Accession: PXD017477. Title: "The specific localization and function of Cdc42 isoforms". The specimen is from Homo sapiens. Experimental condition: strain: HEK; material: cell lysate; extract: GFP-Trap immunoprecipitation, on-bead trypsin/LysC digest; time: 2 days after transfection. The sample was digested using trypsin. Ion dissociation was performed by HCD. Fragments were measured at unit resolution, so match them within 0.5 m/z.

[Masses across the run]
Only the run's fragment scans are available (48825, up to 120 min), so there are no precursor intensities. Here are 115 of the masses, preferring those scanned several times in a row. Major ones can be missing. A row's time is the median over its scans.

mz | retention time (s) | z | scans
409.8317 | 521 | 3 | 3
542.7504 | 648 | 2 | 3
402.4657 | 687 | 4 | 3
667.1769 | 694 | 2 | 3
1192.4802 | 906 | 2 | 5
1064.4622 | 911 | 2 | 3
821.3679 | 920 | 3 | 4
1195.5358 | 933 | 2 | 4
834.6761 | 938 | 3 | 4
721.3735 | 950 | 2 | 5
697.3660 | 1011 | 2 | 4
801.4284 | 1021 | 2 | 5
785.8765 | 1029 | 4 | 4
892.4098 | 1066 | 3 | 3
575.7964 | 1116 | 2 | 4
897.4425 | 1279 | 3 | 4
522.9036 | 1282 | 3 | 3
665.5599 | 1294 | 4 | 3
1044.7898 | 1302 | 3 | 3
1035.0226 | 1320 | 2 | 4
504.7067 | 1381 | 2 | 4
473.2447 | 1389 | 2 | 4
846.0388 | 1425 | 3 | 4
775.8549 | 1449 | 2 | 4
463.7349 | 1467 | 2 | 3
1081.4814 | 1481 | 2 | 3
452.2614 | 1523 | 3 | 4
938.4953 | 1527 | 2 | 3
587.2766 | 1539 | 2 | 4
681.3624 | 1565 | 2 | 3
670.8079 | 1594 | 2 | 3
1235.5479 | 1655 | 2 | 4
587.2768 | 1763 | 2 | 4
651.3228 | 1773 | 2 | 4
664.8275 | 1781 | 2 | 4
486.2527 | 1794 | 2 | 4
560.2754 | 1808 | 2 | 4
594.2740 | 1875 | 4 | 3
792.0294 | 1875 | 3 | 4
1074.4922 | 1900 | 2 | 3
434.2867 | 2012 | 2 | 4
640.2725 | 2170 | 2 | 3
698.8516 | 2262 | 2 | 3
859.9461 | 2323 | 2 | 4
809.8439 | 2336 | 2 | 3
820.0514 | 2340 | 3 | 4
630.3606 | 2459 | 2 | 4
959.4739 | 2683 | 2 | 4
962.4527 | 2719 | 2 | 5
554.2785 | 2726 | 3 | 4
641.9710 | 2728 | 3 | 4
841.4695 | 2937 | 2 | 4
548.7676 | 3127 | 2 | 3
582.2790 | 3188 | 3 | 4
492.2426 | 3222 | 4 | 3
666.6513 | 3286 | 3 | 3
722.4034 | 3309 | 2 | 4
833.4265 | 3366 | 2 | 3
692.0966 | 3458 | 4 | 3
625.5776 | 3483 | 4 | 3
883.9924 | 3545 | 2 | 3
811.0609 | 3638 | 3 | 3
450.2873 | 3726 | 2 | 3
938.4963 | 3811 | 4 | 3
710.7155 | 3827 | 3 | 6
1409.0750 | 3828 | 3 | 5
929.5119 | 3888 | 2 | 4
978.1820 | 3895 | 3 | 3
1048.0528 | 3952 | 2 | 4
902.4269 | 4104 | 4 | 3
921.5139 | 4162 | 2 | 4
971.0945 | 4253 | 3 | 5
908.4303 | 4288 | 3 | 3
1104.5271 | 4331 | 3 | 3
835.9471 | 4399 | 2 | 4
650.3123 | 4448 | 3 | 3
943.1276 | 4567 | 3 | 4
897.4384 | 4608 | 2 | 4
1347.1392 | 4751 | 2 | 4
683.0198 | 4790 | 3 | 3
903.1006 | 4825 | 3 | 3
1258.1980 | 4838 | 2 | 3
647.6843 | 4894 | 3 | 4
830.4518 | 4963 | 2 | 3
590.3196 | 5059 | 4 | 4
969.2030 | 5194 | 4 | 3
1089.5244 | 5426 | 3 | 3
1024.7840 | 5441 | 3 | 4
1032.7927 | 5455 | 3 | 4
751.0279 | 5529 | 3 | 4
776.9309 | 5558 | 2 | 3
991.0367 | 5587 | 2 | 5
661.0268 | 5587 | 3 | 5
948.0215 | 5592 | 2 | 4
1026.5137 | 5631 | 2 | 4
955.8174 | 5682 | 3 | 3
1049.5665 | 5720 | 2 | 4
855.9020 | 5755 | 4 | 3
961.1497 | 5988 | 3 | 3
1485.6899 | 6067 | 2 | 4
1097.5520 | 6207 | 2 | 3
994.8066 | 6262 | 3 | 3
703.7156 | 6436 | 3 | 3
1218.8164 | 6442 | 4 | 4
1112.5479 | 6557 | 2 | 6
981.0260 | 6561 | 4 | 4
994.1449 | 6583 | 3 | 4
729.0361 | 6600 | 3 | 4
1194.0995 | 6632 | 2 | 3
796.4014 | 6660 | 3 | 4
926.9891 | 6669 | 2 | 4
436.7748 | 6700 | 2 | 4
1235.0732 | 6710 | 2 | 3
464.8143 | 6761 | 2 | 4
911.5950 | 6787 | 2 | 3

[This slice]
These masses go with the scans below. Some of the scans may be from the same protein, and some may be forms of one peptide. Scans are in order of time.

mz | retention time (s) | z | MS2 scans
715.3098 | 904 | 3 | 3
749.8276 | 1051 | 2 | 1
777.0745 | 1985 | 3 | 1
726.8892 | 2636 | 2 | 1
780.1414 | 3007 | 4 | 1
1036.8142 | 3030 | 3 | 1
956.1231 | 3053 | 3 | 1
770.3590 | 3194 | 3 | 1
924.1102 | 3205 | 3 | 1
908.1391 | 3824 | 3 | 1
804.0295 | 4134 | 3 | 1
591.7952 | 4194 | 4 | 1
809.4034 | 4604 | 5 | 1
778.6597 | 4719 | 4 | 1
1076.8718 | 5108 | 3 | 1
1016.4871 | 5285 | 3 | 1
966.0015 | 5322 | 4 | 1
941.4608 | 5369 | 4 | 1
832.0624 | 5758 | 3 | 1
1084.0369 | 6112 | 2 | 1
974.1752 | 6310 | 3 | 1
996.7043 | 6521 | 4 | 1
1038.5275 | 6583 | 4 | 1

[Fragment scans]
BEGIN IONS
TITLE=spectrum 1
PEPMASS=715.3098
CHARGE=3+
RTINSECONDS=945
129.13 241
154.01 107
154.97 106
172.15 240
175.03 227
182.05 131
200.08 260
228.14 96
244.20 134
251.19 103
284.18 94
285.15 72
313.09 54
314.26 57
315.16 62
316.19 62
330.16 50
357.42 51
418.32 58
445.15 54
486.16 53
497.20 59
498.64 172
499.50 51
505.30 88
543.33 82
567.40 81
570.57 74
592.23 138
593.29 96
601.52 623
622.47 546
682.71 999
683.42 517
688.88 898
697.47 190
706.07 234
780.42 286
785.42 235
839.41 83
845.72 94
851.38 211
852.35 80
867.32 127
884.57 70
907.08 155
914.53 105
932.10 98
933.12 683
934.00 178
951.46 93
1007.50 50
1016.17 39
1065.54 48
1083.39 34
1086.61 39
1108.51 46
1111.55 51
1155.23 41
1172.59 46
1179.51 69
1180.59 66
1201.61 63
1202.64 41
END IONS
Ion assignments: -
Ranked matches: unknown

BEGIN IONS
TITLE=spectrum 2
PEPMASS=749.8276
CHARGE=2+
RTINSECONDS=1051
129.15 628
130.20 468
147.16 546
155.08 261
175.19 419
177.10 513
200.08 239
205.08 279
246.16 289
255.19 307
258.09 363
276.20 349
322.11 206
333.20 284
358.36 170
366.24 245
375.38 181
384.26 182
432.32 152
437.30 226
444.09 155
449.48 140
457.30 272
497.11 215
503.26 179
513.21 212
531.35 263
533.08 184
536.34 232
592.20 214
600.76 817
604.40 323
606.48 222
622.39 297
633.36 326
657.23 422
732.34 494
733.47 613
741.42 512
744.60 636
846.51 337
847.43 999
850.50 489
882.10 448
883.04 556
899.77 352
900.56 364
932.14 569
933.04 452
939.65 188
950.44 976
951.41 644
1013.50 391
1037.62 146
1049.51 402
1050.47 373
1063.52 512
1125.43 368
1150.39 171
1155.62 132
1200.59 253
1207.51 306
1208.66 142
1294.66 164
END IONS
Ion assignments:
mz,ion
847.43,y9
950.44,y10
951.41,y10 isotope
129.15,y1-H2O
147.16,y1
177.10,a2
1049.51,y11
276.20,y2
604.40,y13 2+
1207.51,y13
205.08,b2
531.35,b6-H2O
1150.39,y12
1294.66,y14
432.32,b5-H2O
1208.66,y13 isotope
Ranked matches:
- GFSGTVCGSGGPSEEK	very likely, 90%

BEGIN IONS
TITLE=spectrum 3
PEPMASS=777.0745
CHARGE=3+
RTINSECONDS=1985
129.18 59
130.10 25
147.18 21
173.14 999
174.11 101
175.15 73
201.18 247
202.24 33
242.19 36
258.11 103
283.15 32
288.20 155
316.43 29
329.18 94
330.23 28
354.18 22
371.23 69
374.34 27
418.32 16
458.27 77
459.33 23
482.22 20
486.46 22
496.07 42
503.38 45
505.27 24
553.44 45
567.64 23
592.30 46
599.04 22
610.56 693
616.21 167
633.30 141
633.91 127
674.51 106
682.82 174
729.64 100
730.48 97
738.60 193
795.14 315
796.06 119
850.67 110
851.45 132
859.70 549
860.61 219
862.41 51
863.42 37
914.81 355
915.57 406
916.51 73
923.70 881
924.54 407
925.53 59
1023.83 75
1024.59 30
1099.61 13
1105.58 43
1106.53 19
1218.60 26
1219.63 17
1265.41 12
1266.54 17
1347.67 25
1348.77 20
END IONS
Ion assignments: -
Ranked matches: no peptide assigned

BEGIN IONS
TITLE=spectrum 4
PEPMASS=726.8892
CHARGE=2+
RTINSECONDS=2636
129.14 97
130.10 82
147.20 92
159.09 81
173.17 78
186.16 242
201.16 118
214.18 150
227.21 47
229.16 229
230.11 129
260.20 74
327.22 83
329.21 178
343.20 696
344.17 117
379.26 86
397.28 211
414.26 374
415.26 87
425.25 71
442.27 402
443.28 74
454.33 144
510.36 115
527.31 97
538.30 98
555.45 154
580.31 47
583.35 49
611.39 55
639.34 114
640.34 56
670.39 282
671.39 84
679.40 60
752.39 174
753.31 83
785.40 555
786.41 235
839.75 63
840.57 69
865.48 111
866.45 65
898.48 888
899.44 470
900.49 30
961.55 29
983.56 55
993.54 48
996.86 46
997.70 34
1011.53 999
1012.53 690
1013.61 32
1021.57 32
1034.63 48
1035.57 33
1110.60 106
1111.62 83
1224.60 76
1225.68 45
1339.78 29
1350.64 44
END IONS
Ion assignments:
mz,ion
1011.53,y9
898.48,y8
343.20,b3
1012.53,y9 isotope
785.40,y7
899.44,y8 isotope
442.27,b4
414.26,a4
670.39,y6
786.41,y7 isotope
229.16,b2
397.28,y3
555.45,b5
454.33,y4
201.16,a2
1110.60,y10
538.30,b5-NH3
129.14,y1-H2O
527.31,a5
147.20,y1
379.26,y3-H2O
671.39,y6 isotope
1111.62,y10 isotope
1224.60,y11
443.28,b4 isotope
260.20,y2
425.25,b4-NH3
583.35,y5
993.54,y9-H2O
1225.68,y11 isotope
1339.78,y12
Ranked matches:
- LDNVLLDSEGHIK	near certain, 99%

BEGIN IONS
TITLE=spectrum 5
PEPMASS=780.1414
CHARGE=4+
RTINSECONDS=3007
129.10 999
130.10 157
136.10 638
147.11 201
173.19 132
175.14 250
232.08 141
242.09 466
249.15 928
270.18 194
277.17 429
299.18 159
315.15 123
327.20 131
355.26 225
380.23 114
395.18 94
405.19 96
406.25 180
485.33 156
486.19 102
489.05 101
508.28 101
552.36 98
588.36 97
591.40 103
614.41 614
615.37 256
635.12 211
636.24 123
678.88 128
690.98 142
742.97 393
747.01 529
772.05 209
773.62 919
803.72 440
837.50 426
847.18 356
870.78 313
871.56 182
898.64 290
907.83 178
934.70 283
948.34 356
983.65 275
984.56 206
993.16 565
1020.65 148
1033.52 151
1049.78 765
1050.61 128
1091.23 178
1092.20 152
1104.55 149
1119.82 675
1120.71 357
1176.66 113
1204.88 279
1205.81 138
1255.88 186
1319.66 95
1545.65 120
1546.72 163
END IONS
Ion assignments:
mz,ion
249.15,a2
1119.82,y22 2+
136.10,Imm-Y
614.41,y5
747.01,y22 3+
803.72,y24 3+
277.17,b2
837.50,y25 3+
870.78,y26 3+
898.64,y16 2+
1204.88,y24 2+
983.65,y18 2+
615.37,y5 isotope
175.14,y1
1091.23,y21 2+
380.23,b3
591.40,b5-H2O
508.28,b4
Ranked matches:
- LYCQTTGLGGSAVAGHASDKIENMVPVKDR	very likely, 90%

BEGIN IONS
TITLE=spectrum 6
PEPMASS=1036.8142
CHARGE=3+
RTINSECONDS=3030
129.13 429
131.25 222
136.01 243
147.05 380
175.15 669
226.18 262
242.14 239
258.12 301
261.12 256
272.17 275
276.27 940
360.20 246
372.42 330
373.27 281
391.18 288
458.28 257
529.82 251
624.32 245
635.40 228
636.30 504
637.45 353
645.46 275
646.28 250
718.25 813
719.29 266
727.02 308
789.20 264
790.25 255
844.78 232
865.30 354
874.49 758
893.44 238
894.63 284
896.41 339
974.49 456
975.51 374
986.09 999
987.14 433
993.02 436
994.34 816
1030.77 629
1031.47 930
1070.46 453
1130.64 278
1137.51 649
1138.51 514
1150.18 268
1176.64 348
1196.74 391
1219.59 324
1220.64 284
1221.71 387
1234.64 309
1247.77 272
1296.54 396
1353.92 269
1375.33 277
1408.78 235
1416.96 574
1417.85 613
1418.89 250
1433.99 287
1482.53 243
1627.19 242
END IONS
Ion assignments:
mz,ion
986.09,y18 2+
276.27,y2
718.25,y6
1137.51,b10
1030.77,p-H2O 3+
1416.96,b26 2+
1138.51,b10 isotope
636.30,b17 3+
974.49,y9
129.13,y1-H2O
147.05,y1
1176.64,y21 2+
391.18,y3
1433.99,y26 2+
719.29,y6 isotope
624.32,b6-NH3
242.14,b2
893.44,b8
Ranked matches:
- LQNGDLDHMIPQHCSSELDGKAPMVDEK via the M+1 peak	very likely, 90%

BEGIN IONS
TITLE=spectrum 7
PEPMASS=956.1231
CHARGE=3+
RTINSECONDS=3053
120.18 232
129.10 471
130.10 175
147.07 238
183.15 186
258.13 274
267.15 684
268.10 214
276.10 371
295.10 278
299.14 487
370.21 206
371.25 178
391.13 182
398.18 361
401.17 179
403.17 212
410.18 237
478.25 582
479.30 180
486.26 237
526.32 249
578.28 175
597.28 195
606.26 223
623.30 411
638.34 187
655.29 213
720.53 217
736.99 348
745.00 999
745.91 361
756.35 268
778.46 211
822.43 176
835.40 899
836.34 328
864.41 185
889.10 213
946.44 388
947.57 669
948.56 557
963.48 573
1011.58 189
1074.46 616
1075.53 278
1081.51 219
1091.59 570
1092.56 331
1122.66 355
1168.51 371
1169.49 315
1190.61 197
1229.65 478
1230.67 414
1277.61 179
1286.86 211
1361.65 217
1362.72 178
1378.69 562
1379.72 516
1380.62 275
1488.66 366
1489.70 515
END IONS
Ion assignments:
mz,ion
745.00,y14 2+
835.40,y8
267.15,a2
1074.46,y10-NH3
478.25,y4
963.48,y9
1091.59,y10
1378.69,b12
1379.72,b12 isotope
129.10,y1-H2O
623.30,b5
946.44,y9-NH3
276.10,y2
1168.51,b10
1488.66,y14
1122.66,y21 2+
1092.56,y10 isotope
836.34,y8 isotope
1169.49,b10 isotope
1075.53,y10-NH3 isotope
295.10,b2
258.13,y2-H2O
147.07,y1
410.18,b3
120.18,Imm-F
606.26,b5-NH3
1081.51,b9
1361.65,b12-NH3
1286.86,y24 2+
778.46,y7
1190.61,y11
391.13,y3
479.30,y4 isotope
1277.61,y24-H2O 2+
1362.72,b12-NH3 isotope
Ranked matches:
- FFDNVTNKDSPLPSNVQQGSNVSDEK	near certain, 99%

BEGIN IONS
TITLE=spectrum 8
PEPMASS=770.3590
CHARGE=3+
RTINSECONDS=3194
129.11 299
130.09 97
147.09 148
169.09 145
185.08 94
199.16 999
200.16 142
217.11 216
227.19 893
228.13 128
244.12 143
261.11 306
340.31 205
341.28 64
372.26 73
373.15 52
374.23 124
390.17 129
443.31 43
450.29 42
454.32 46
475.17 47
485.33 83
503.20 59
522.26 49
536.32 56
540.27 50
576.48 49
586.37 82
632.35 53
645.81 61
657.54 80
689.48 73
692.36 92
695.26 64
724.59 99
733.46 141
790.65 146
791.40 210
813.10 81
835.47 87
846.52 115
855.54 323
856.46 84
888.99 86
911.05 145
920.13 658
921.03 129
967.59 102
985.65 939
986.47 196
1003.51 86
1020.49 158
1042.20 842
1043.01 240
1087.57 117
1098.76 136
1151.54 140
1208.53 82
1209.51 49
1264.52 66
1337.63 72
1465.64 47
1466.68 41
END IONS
Ion assignments:
mz,ion
199.16,a2
985.65,y16 2+
227.19,b2
1042.20,y17 2+
920.13,y15 2+
855.54,y14 2+
261.11,y2
129.11,y1-H2O
340.31,b3
147.09,y1
790.65,y13 2+
911.05,y15-H2O 2+
244.12,y2-NH3
733.46,y12 2+
1098.76,y18 2+
374.23,y3
846.52,y14-H2O 2+
835.47,y7
1208.53,y10
657.54,y16 3+
1337.63,y11
695.26,y17 3+
540.27,y9 2+
576.48,y5
1209.51,y10 isotope
475.17,y4
1465.64,y12
443.31,a4
1466.68,y12 isotope
Ranked matches:
- LLLMEEDQEEDECRTTLNK	very likely, 90%

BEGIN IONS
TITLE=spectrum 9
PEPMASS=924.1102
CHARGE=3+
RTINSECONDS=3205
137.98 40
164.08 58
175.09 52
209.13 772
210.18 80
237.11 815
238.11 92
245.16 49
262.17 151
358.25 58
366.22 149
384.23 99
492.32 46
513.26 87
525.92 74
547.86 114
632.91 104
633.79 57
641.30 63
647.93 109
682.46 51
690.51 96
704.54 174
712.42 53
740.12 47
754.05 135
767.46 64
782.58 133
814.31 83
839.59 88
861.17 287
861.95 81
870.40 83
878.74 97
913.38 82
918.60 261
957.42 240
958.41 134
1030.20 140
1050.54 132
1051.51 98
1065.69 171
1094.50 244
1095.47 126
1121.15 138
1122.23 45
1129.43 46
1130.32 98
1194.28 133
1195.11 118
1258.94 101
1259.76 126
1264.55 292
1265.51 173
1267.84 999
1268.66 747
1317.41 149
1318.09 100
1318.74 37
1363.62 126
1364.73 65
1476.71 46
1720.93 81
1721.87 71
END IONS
Ion assignments:
mz,ion
1267.84,y22 2+
237.11,b2
209.13,a2
1264.55,y11
861.17,y15 2+
1094.50,y9
957.42,y8
704.54,b12 2+
1265.51,y11 isotope
1065.69,y19 2+
262.17,y2
1317.41,y23 2+
366.22,b3-H2O
1030.20,y18 2+
754.05,b13 2+
958.41,y8 isotope
782.58,b14 2+
1194.28,y21 2+
1050.54,b9
1363.62,y12
1095.47,y9 isotope
547.86,y9 2+
647.93,b11 2+
632.91,y11 2+
384.23,b3
1051.51,b9 isotope
878.74,y23 3+
513.26,b4
870.40,y7
913.38,b8
1720.93,y15
525.92,b9 2+
1721.87,y15 isotope
1364.73,y12 isotope
767.46,y6
641.30,b5
712.42,b6
175.09,y1
682.46,y12 2+
245.16,y2-NH3
1476.71,y13
492.32,y4
Ranked matches:
- HVFEQASNHPFLVGLHSCFQTESR	very likely, 90%

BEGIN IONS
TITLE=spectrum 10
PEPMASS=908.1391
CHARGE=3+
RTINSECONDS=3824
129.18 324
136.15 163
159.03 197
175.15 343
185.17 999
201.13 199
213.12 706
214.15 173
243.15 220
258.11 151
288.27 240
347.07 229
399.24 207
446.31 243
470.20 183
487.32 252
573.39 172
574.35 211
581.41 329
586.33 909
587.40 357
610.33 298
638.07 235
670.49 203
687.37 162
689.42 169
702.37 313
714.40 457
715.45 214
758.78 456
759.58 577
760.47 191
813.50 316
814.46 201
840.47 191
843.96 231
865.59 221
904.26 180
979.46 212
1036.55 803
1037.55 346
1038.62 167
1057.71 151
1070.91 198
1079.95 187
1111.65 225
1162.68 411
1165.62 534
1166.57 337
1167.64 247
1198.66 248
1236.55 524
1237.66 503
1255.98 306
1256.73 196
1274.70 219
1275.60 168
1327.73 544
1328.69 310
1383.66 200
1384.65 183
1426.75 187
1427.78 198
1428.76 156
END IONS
Ion assignments:
mz,ion
185.17,a2
1036.55,y9
213.12,b2
1165.62,y10
1236.55,y11
1237.66,y11 isotope
714.40,y19 3+
1162.68,y21 2+
1037.55,y9 isotope
175.15,y1
1166.57,y10 isotope
702.37,y6
1255.98,y23 2+
288.27,y2
843.96,b16 2+
1111.65,a11
865.59,y7
1274.70,b24 2+
979.46,y8
399.24,b4
670.49,b13 2+
1383.66,y12
201.13,y3 2+
1070.91,y19 2+
840.47,b8
1384.65,y12 isotope
470.20,b5
573.39,y5
136.15,Imm-Y
Ranked matches:
- VLADALKEKGNEAFAEGNYETAILR	near certain, 99%

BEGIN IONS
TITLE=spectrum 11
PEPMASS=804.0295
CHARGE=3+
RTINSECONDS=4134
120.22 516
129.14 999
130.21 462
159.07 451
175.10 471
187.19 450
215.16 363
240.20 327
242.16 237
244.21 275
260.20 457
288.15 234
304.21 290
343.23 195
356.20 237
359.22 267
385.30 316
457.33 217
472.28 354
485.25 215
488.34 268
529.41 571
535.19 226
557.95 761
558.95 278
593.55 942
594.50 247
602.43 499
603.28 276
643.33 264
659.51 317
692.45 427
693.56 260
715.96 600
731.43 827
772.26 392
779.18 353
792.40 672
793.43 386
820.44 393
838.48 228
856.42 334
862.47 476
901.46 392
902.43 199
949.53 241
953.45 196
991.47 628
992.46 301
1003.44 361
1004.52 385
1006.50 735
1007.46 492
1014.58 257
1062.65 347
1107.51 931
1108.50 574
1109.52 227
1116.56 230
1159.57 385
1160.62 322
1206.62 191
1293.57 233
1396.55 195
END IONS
Ion assignments:
mz,ion
129.14,y1-H2O
731.43,y6
602.43,y5
1007.46,y8
260.20,y2
159.07,Imm-W
772.26,b7
901.46,b8
488.34,y4
359.22,y3
643.33,b6
1014.58,b9
356.20,b4
242.16,y2-H2O
1293.57,y11
457.33,b5
902.43,b8 isotope
1396.55,y12
Ranked matches:
- GLKGTWEELCNS[-18.0106]CEM[+15.9949]ENEVLK	long shot, 25%
- GLKGTWEELCNSCE[-18.0106]M[+15.9949]ENEVLK	long shot, 10%
Localization is not certain.

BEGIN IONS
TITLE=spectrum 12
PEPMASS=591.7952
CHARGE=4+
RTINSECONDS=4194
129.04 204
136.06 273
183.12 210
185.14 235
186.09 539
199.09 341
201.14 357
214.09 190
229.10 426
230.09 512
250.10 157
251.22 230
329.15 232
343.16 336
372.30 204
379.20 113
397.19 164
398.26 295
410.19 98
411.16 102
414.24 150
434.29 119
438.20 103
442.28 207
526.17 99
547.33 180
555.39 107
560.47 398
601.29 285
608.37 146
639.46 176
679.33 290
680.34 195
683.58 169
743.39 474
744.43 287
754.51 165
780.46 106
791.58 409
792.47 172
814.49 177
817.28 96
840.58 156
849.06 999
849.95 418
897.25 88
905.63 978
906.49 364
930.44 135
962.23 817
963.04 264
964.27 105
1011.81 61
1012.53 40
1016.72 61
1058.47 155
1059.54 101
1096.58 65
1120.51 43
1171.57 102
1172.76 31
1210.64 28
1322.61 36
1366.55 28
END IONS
Compared with scan 4, this peptide measures about 911.39 Da heavier. Shared peaks include scan 4's b2, b3, b4 and b5. Shifted by that mass: scan 4's y1 to 1058.47 (y9 here), y2 to 1171.57 (y10 here).
Ion assignments:
mz,ion
849.06,y15 2+
905.63,y16 2+
962.23,y17 2+
229.10,b2
791.58,y14 2+
201.14,a2
343.16,b3
601.29,y5
136.06,Imm-Y
442.28,b4
129.04,y1-H2O
683.58,y12 2+
250.10,y2
1058.47,y9
414.24,a4
930.44,y8
555.39,b5
438.20,y4
1171.57,y10
1059.54,y9 isotope
817.28,y7
1011.81,y18 2+
1172.76,y10 isotope
Ranked matches:
- LDNVLLDSEGHIKLTDYGMCK	very likely, 90%

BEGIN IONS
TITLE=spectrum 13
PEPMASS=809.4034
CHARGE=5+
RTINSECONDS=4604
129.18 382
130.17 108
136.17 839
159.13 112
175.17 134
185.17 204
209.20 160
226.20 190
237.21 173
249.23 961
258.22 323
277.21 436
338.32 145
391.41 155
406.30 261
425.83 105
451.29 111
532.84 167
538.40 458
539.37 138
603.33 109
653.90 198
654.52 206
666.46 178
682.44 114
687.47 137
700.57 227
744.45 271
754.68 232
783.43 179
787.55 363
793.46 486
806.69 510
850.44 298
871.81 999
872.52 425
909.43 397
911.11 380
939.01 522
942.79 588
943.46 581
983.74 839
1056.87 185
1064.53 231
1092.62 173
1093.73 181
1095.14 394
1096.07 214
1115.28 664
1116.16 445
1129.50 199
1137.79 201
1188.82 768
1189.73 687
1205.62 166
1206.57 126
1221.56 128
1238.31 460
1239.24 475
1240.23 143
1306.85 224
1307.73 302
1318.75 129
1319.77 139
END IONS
Ion assignments:
mz,ion
871.81,y23 3+
249.23,a2
136.17,Imm-Y
1188.82,y21 2+
1115.28,y20 2+
1238.31,y22 2+
538.40,y4
277.21,b2
909.43,y24 3+
1095.14,y29 3+
1307.73,b23-H2O 2+
744.45,b6-NH3
406.30,b3
1064.53,y9
1306.85,y23 2+
1137.79,y30 3+
226.20,y3 2+
1056.87,y28 3+
783.43,y14 2+
666.46,y5
1092.62,b9
532.84,y9 2+
1205.62,b10
391.41,y6 2+
338.32,y2
539.37,y4 isotope
175.17,y1
1318.75,b11
1206.57,b10 isotope
451.29,y3
603.33,b10 2+
Ranked matches:
- LYELNKDSELLIHVFPCVPE[-18.0106]RPGM[+15.9949]PCPGEDKSIYR	long shot, 35%

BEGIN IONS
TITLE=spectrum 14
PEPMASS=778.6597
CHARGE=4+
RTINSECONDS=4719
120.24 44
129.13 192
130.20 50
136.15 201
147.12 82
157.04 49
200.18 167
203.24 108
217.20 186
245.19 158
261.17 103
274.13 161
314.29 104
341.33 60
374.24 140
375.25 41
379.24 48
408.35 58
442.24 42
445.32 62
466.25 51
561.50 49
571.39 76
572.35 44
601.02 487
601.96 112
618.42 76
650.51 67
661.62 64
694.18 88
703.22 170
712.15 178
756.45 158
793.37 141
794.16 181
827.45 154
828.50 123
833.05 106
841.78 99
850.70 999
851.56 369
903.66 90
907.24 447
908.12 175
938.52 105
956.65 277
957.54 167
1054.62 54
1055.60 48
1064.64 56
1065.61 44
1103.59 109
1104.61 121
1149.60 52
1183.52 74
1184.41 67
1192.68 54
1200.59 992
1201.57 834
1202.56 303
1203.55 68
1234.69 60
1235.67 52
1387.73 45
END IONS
Ion assignments:
mz,ion
850.70,b16 2+
1200.59,y10
1201.57,y10 isotope
601.02,y10 2+
907.24,b17 2+
956.65,b18 2+
136.15,Imm-Y
129.13,y1-H2O
712.15,b14 2+
703.22,b14-H2O 2+
200.18,b2
756.45,y6
827.45,y7
793.37,b15 2+
1104.61,b11-NH3
1103.59,y9
938.52,y8-H2O
314.29,b3 or b6 2+
261.17,y2
147.12,y1
571.39,y4
1183.52,y10-NH3
1184.41,y10-NH3 isotope
650.51,y11 2+
661.62,b13 2+
408.35,y3
1064.64,b10
120.24,Imm-F
1065.61,b10 isotope
Ranked matches:
- AKNPTDKPVIGISTYNIVPFEAGQYFNK	near certain, 99%

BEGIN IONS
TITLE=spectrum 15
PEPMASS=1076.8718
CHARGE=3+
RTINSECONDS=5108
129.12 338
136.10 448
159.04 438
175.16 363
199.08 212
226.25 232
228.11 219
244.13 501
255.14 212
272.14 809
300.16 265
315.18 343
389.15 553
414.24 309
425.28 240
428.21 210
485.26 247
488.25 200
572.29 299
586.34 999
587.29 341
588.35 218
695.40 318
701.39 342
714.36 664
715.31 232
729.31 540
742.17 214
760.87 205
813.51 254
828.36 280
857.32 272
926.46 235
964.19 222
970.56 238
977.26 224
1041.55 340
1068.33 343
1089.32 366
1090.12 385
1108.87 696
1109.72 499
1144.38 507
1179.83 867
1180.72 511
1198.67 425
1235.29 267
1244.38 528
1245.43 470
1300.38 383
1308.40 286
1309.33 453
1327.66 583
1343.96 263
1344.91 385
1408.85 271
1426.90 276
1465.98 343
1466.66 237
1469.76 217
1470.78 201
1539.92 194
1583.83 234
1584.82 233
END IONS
Ion assignments:
mz,ion
1179.83,y21 2+
272.14,a2
1108.87,y19 2+
1244.38,y22 2+
1144.38,y20 2+
136.10,Imm-Y
159.04,Imm-W
175.16,y1
701.39,y5
1041.55,y9
414.24,b3
1308.40,y23 2+
857.32,y7
1235.29,y22-H2O 2+
300.16,b2
1343.96,y24 2+
425.28,y3
970.56,y8
977.26,y26 3+
964.19,y16 2+
1469.76,y12
742.17,b6
1470.78,y12 isotope
Ranked matches:
- WINEAQEAASSDNIMVQYHALGVLYHLR	near certain, 99%

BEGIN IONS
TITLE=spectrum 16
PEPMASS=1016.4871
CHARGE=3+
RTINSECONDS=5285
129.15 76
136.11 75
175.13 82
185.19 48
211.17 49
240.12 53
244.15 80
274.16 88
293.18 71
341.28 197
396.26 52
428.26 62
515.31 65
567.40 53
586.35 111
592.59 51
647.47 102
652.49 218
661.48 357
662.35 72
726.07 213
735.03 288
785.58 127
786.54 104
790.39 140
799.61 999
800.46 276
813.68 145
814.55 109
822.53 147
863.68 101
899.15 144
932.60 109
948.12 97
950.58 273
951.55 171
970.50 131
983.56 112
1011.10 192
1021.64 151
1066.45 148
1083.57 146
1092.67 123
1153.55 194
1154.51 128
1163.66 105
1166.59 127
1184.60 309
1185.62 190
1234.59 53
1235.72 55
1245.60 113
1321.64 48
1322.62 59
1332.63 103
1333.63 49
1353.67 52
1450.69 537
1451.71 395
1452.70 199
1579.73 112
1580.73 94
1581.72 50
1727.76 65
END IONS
Ion assignments:
mz,ion
799.61,b13 2+
1450.69,y13
1451.71,y13 isotope
661.48,b11 2+ or b17 3+
1184.60,b10
735.03,b12 2+
726.07,y13 2+
1153.55,y10
1185.62,b10 isotope
1066.45,y9
1083.57,b9
970.50,b8
1154.51,y10 isotope
1166.59,b10-H2O
1579.73,y14
932.60,y16 2+
948.12,b16 2+
1580.73,y14 isotope
274.16,y2
175.13,y1
136.11,Imm-Y
1353.67,y12
1321.64,b11
Ranked matches:
- AYYRGDIMITHFEPSISFEGLCNEVR	very likely, 90%

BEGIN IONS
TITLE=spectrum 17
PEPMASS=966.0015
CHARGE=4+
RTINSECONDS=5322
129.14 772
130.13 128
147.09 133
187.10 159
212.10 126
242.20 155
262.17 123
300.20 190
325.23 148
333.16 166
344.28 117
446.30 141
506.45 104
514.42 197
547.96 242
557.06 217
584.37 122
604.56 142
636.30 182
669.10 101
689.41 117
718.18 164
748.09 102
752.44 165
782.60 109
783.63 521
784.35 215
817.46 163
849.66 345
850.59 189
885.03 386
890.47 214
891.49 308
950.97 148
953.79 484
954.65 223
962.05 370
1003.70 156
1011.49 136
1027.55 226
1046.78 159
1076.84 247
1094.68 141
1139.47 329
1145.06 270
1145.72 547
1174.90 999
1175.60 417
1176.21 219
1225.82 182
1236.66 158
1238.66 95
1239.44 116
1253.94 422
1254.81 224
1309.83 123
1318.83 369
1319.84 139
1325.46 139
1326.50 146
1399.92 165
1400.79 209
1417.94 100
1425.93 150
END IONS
Ion assignments:
mz,ion
1174.90,y23 2+
129.14,y1-H2O
783.63,y23 3+
953.79,y19 2+
1253.94,y25 2+
885.03,y18 2+
849.66,y17 2+
1145.06,y33 3+
1076.84,y21 2+
1027.55,y10
557.06,b10 2+
890.47,y9
514.42,y10 2+
300.20,b3
636.30,y19 3+
333.16,y3
752.44,b7
718.18,y21 3+
817.46,y24 3+
187.10,b2
1046.78,b19 2+
446.30,y4
1325.46,b25 2+ or y13
1011.49,b9
147.09,y1
262.17,y2
506.45,b9 2+
Ranked matches:
- DAIKPNLMQTLEGTPVFVHAGPFANIAHGNSSVLADK via the M+1 peak	likely, 80%
- DAIKPNLMQTLEGTPVFVHAGPFAN[+0.9840]IAHGNSSVLADK	long shot, 5%
The 1 Da shift has two readings: isotope or deamidation.

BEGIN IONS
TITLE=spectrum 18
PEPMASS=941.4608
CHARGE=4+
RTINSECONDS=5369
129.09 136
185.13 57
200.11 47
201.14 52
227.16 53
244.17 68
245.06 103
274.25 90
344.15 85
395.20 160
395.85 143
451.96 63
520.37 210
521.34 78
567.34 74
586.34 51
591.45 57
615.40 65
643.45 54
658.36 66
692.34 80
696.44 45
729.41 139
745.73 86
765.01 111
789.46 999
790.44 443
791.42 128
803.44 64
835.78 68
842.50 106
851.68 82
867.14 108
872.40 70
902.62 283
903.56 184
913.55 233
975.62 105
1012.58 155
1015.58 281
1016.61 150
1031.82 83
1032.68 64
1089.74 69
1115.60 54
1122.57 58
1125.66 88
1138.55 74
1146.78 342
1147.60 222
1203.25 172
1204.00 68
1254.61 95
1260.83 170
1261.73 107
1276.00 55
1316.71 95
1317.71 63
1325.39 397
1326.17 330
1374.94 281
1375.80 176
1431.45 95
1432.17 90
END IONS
Ion assignments:
mz,ion
789.46,y7
790.44,y7 isotope
1325.39,b23 2+
1146.78,b20 2+
902.62,y8
1015.58,y9
1374.94,b24 2+
520.37,y4
903.56,y8 isotope
1203.25,b21 2+
1260.83,b22 2+
395.20,b7 2+ or y7 2+
1016.61,y9 isotope
129.09,y1-H2O
765.01,b20 3+
867.14,b15 2+
842.50,b8-H2O
1431.45,b25 2+
1031.82,b18 2+
692.34,y6
521.34,y4 isotope
244.17,b2
615.40,b5
451.96,y8 2+
591.45,y5
227.16,b2-NH3
Ranked matches:
- KDEELSSALEKMENQSENNDIDEVIIPTAPLYK	very likely, 90%

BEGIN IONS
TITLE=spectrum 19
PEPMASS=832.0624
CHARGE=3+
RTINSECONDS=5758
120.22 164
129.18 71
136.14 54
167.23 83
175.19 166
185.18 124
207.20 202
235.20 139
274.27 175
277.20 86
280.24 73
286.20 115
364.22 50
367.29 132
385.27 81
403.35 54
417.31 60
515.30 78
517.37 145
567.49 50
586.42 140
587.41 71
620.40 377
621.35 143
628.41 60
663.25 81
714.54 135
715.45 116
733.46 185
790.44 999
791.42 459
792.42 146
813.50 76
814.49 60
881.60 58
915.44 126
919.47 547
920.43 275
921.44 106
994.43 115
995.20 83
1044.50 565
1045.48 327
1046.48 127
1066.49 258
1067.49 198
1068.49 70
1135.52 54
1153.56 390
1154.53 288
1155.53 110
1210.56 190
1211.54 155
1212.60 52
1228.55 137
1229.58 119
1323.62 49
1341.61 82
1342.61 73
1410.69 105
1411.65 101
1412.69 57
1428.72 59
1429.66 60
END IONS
Compared with scan 16, this peptide measures about 553.27 Da lighter. Recurring here: that scan's y1, y2, y9 and y10. Shifted by that mass: that scan's b8 to 417.31 (b4 here).
Ion assignments:
mz,ion
790.44,y7
1044.50,b9
919.47,y8
791.42,y7 isotope
1153.56,y10
620.40,y5
1045.48,b9 isotope
1154.53,y10 isotope
920.43,y8 isotope
1066.49,y9
1067.49,y9 isotope
733.46,y6
274.27,y2
175.19,y1
120.22,Imm-F
517.37,y4
621.35,y5 isotope
1228.55,b11
367.29,y6 2+
915.44,b8
1229.58,b11 isotope
286.20,b3
1410.69,b13-H2O
1411.65,b13-H2O isotope
1341.61,b12
1342.61,b12 isotope
417.31,b4
1429.66,b13 isotope
1428.72,b13
881.60,b16 2+
403.35,y3
1135.52,y10-H2O
1323.62,b12-H2O
Ranked matches:
- GDIMITHFEPSISFEGLCNEVR	very likely, 90%

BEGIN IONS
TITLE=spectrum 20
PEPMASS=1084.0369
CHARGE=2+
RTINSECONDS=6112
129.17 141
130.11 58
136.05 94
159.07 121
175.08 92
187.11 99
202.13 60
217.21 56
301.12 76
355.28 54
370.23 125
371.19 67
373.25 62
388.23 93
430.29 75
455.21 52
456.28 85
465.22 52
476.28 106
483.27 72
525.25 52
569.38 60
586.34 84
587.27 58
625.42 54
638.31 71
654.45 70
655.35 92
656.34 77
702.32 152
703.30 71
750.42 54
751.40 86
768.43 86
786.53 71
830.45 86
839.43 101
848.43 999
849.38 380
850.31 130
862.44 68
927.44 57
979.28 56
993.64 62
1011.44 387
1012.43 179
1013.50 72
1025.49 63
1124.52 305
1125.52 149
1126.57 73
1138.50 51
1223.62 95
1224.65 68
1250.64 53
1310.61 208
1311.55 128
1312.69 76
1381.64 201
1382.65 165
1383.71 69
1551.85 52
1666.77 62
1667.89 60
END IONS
Ion assignments:
mz,ion
848.43,y8
1011.44,y9
849.38,y8 isotope
1124.52,y10
1310.61,y12
1381.64,y13
1012.43,y9 isotope
1382.65,y13 isotope
1125.52,y10 isotope
129.17,y1-H2O
1311.55,y12 isotope
370.23,b4-H2O
159.07,a2
476.28,y4
839.43,b9-H2O
187.11,b2
1223.62,y11
136.05,Imm-Y
388.23,b4
655.35,b7-H2O
751.40,y7
830.45,y8-H2O
768.43,b8-H2O
301.12,b3
483.27,b5-H2O
786.53,b8
1224.65,y11 isotope
1025.49,b11-H2O
1666.77,y16
1667.89,y16 isotope
927.44,b10-NH3
1551.85,y15
1138.50,b12-H2O
Ranked matches:
- SVNSLDGLASVLYPGCDTLDK	very likely, 90%

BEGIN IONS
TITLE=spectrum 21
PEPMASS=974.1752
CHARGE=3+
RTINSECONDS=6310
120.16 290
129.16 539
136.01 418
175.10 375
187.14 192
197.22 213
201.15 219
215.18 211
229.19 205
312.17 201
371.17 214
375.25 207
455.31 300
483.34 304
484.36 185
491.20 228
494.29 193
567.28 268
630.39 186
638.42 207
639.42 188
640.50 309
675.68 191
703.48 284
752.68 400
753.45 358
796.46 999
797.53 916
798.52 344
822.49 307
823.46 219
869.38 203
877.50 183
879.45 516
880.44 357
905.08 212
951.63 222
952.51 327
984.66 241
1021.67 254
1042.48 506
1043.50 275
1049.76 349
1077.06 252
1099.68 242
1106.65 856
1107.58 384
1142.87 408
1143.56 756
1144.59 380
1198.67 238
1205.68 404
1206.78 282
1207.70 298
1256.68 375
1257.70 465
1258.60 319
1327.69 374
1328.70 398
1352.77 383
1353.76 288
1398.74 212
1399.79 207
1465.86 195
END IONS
Ion assignments:
mz,ion
796.46,b7
1106.65,b22 2+
1143.56,y9
879.45,y7
1042.48,y8
136.01,Imm-Y
1144.59,y9 isotope
175.10,y1
1256.68,y10
1327.69,y11
880.44,y7 isotope
640.50,b12 2+
822.49,y6
120.16,Imm-F
1043.50,y8 isotope
1021.67,b20 2+
1398.74,y12
1399.79,y12 isotope
312.17,y2
675.68,b13 2+
Ranked matches:
- TRENPVVPIGCLATAAALTYGLYSFHR	very likely, 90%

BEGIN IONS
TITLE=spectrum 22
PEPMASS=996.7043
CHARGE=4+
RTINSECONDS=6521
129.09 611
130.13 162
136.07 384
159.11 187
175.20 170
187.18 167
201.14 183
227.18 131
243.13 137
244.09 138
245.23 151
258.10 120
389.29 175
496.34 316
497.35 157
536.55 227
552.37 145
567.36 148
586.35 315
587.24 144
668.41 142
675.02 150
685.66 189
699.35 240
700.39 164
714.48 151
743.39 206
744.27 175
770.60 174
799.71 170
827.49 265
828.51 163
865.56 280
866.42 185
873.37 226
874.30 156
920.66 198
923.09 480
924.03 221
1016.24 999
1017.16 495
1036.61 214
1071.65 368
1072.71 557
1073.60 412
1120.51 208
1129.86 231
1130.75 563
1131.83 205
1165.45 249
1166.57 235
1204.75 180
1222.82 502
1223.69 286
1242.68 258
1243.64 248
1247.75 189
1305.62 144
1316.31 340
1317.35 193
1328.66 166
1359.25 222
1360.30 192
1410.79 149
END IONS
Ion assignments:
mz,ion
1016.24,y16 2+
1072.71,y17 2+
1222.82,y20 2+
923.09,y15 2+
136.07,Imm-Y
1071.65,y8
865.56,y14 2+
827.49,y6
1242.68,y10
1165.45,b9
1243.64,y10 isotope
699.35,y5
536.55,y8 2+
873.37,b7
1359.25,y23 2+
1036.61,b8
743.39,y12 2+
920.66,b16 2+
159.11,Imm-W
389.29,y3
770.60,b13 2+
175.20,y1
828.51,y6 isotope
874.30,b7 isotope
552.37,y4
258.10,y2-H2O
Ranked matches:
- LKEEEDEYETSGEGQDIWDMLDKGNPFQFYLTR via the M+1 peak	very likely, 95%

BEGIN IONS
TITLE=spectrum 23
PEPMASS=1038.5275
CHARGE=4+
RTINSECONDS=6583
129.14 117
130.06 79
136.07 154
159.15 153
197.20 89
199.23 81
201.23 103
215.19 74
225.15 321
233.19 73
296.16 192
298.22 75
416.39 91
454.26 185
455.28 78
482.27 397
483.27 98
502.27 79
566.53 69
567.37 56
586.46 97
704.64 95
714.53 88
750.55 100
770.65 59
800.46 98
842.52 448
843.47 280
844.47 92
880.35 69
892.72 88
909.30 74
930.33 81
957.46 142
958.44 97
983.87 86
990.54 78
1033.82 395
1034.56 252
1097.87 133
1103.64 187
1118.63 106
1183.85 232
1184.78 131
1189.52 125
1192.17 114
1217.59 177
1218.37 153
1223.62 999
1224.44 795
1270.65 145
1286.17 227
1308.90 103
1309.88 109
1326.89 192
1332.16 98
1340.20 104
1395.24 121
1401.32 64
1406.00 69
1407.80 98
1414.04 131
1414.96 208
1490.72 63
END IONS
Ion assignments:
mz,ion
1223.62,y34 3+
842.52,y8
482.27,b4
1033.82,p-H2O 4+
225.15,b2
843.47,y8 isotope
1183.85,y22 2+
296.16,b3
1103.64,a10 or b30 3+
454.26,a4
159.15,Imm-W
1270.65,y12
957.46,y9
800.46,b14 2+
1407.80,y13
483.27,b4 isotope
958.44,y9 isotope
704.64,y13 2+
197.20,a2
892.72,b16 2+
930.33,y26 3+
502.27,b9 2+
215.19,y2-NH3
566.53,b10 2+
Ranked matches:
- HSAWPPTLLQMVHTLASNGANSIWEHSLLDPAQVQSGR via the M+2 peak	likely, 70%
- HSAWPPTLLQMVHTLASN[+0.9840]GANSIWEHSLLDPAQVQSGR via the M+1 peak	long shot, 15%
The 1 Da shift has two readings: isotope or deamidation.

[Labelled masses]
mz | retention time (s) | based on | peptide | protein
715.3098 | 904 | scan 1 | no label | -
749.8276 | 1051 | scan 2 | GFSGTVCGSGGPSEEK | TBC1D8B
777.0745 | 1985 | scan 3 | no label | -
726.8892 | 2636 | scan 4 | LDNVLLDSEGHIK | PRKCI
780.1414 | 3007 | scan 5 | LYCQTTGLGGSAVAGHASDKIENMVPVKDR | COX11
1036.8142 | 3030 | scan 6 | LQNGDLDHMIPQHCSSELDGKAPMVDEK via the M+1 peak | SLC39A14
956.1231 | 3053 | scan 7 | FFDNVTNKDSPLPSNVQQGSNVSDEK | TBC1D8B
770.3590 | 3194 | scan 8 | LLLMEEDQEEDECRTTLNK | TTC12
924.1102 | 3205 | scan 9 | HVFEQASNHPFLVGLHSCFQTESR | PRKCI
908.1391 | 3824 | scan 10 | VLADALKEKGNEAFAEGNYETAILR | TTC12
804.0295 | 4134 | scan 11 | GLKGTWEELCNS[-18.0106]CEM[+15.9949]ENEVLK (only a guess) | ACSL3, if the peptide is right
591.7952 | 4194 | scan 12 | LDNVLLDSEGHIKLTDYGMCK | PRKCI
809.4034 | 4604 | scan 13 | LYELNKDSELLIHVFPCVPE[-18.0106]RPGM[+15.9949]PCPGEDKSIYR (only a guess) | PRKCI, if the peptide is right
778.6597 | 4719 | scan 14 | AKNPTDKPVIGISTYNIVPFEAGQYFNK | COX11
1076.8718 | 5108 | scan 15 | WINEAQEAASSDNIMVQYHALGVLYHLR | COPG2
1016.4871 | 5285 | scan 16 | AYYRGDIMITHFEPSISFEGLCNEVR | PRKCI
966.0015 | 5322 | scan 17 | DAIKPNLMQTLEGTPVFVHAGPFANIAHGNSSVLADK via the M+1 peak (uncertain) | MTHFD1L
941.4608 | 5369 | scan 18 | KDEELSSALEKMENQSENNDIDEVIIPTAPLYK | TSG101
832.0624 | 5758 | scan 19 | GDIMITHFEPSISFEGLCNEVR | PRKCI
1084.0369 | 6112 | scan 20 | SVNSLDGLASVLYPGCDTLDK | ACSL3
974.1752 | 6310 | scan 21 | TRENPVVPIGCLATAAALTYGLYSFHR | HIGD2A
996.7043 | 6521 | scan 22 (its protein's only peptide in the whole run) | LKEEEDEYETSGEGQDIWDMLDKGNPFQFYLTR via the M+1 peak | TDP1 (rests on one peptide)
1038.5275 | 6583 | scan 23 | HSAWPPTLLQMVHTLASNGANSIWEHSLLDPAQVQSGR via the M+2 peak (uncertain) | GIT1

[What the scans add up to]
- Scans 2 and 7: 2 peptides of TBC1 domain family member 8B (TBC1D8B, Q0IIM8). These scans cover residues 709-734 and 1042-1057 of its 1120 residues.
- Scans 4, 9, 12, 16 and 19: 5 peptides of Protein kinase C iota type (PRKCI, P41743). These scans cover residues 30-55, 304-327 and 381-401 of its 596 residues. Scan 13 may belong here too.
- Scans 5 and 14: 2 peptides of Cytochrome c oxidase assembly protein COX11, mitochondrial (COX11, Q9Y6N1). These scans cover residues 119-148 and 187-214 of its 276 residues.
- Scans 8 and 10: 2 peptides of Tetratricopeptide repeat protein 12 (TTC12, Q9H892). These scans cover residues 45-63 and 104-128 of its 705 residues.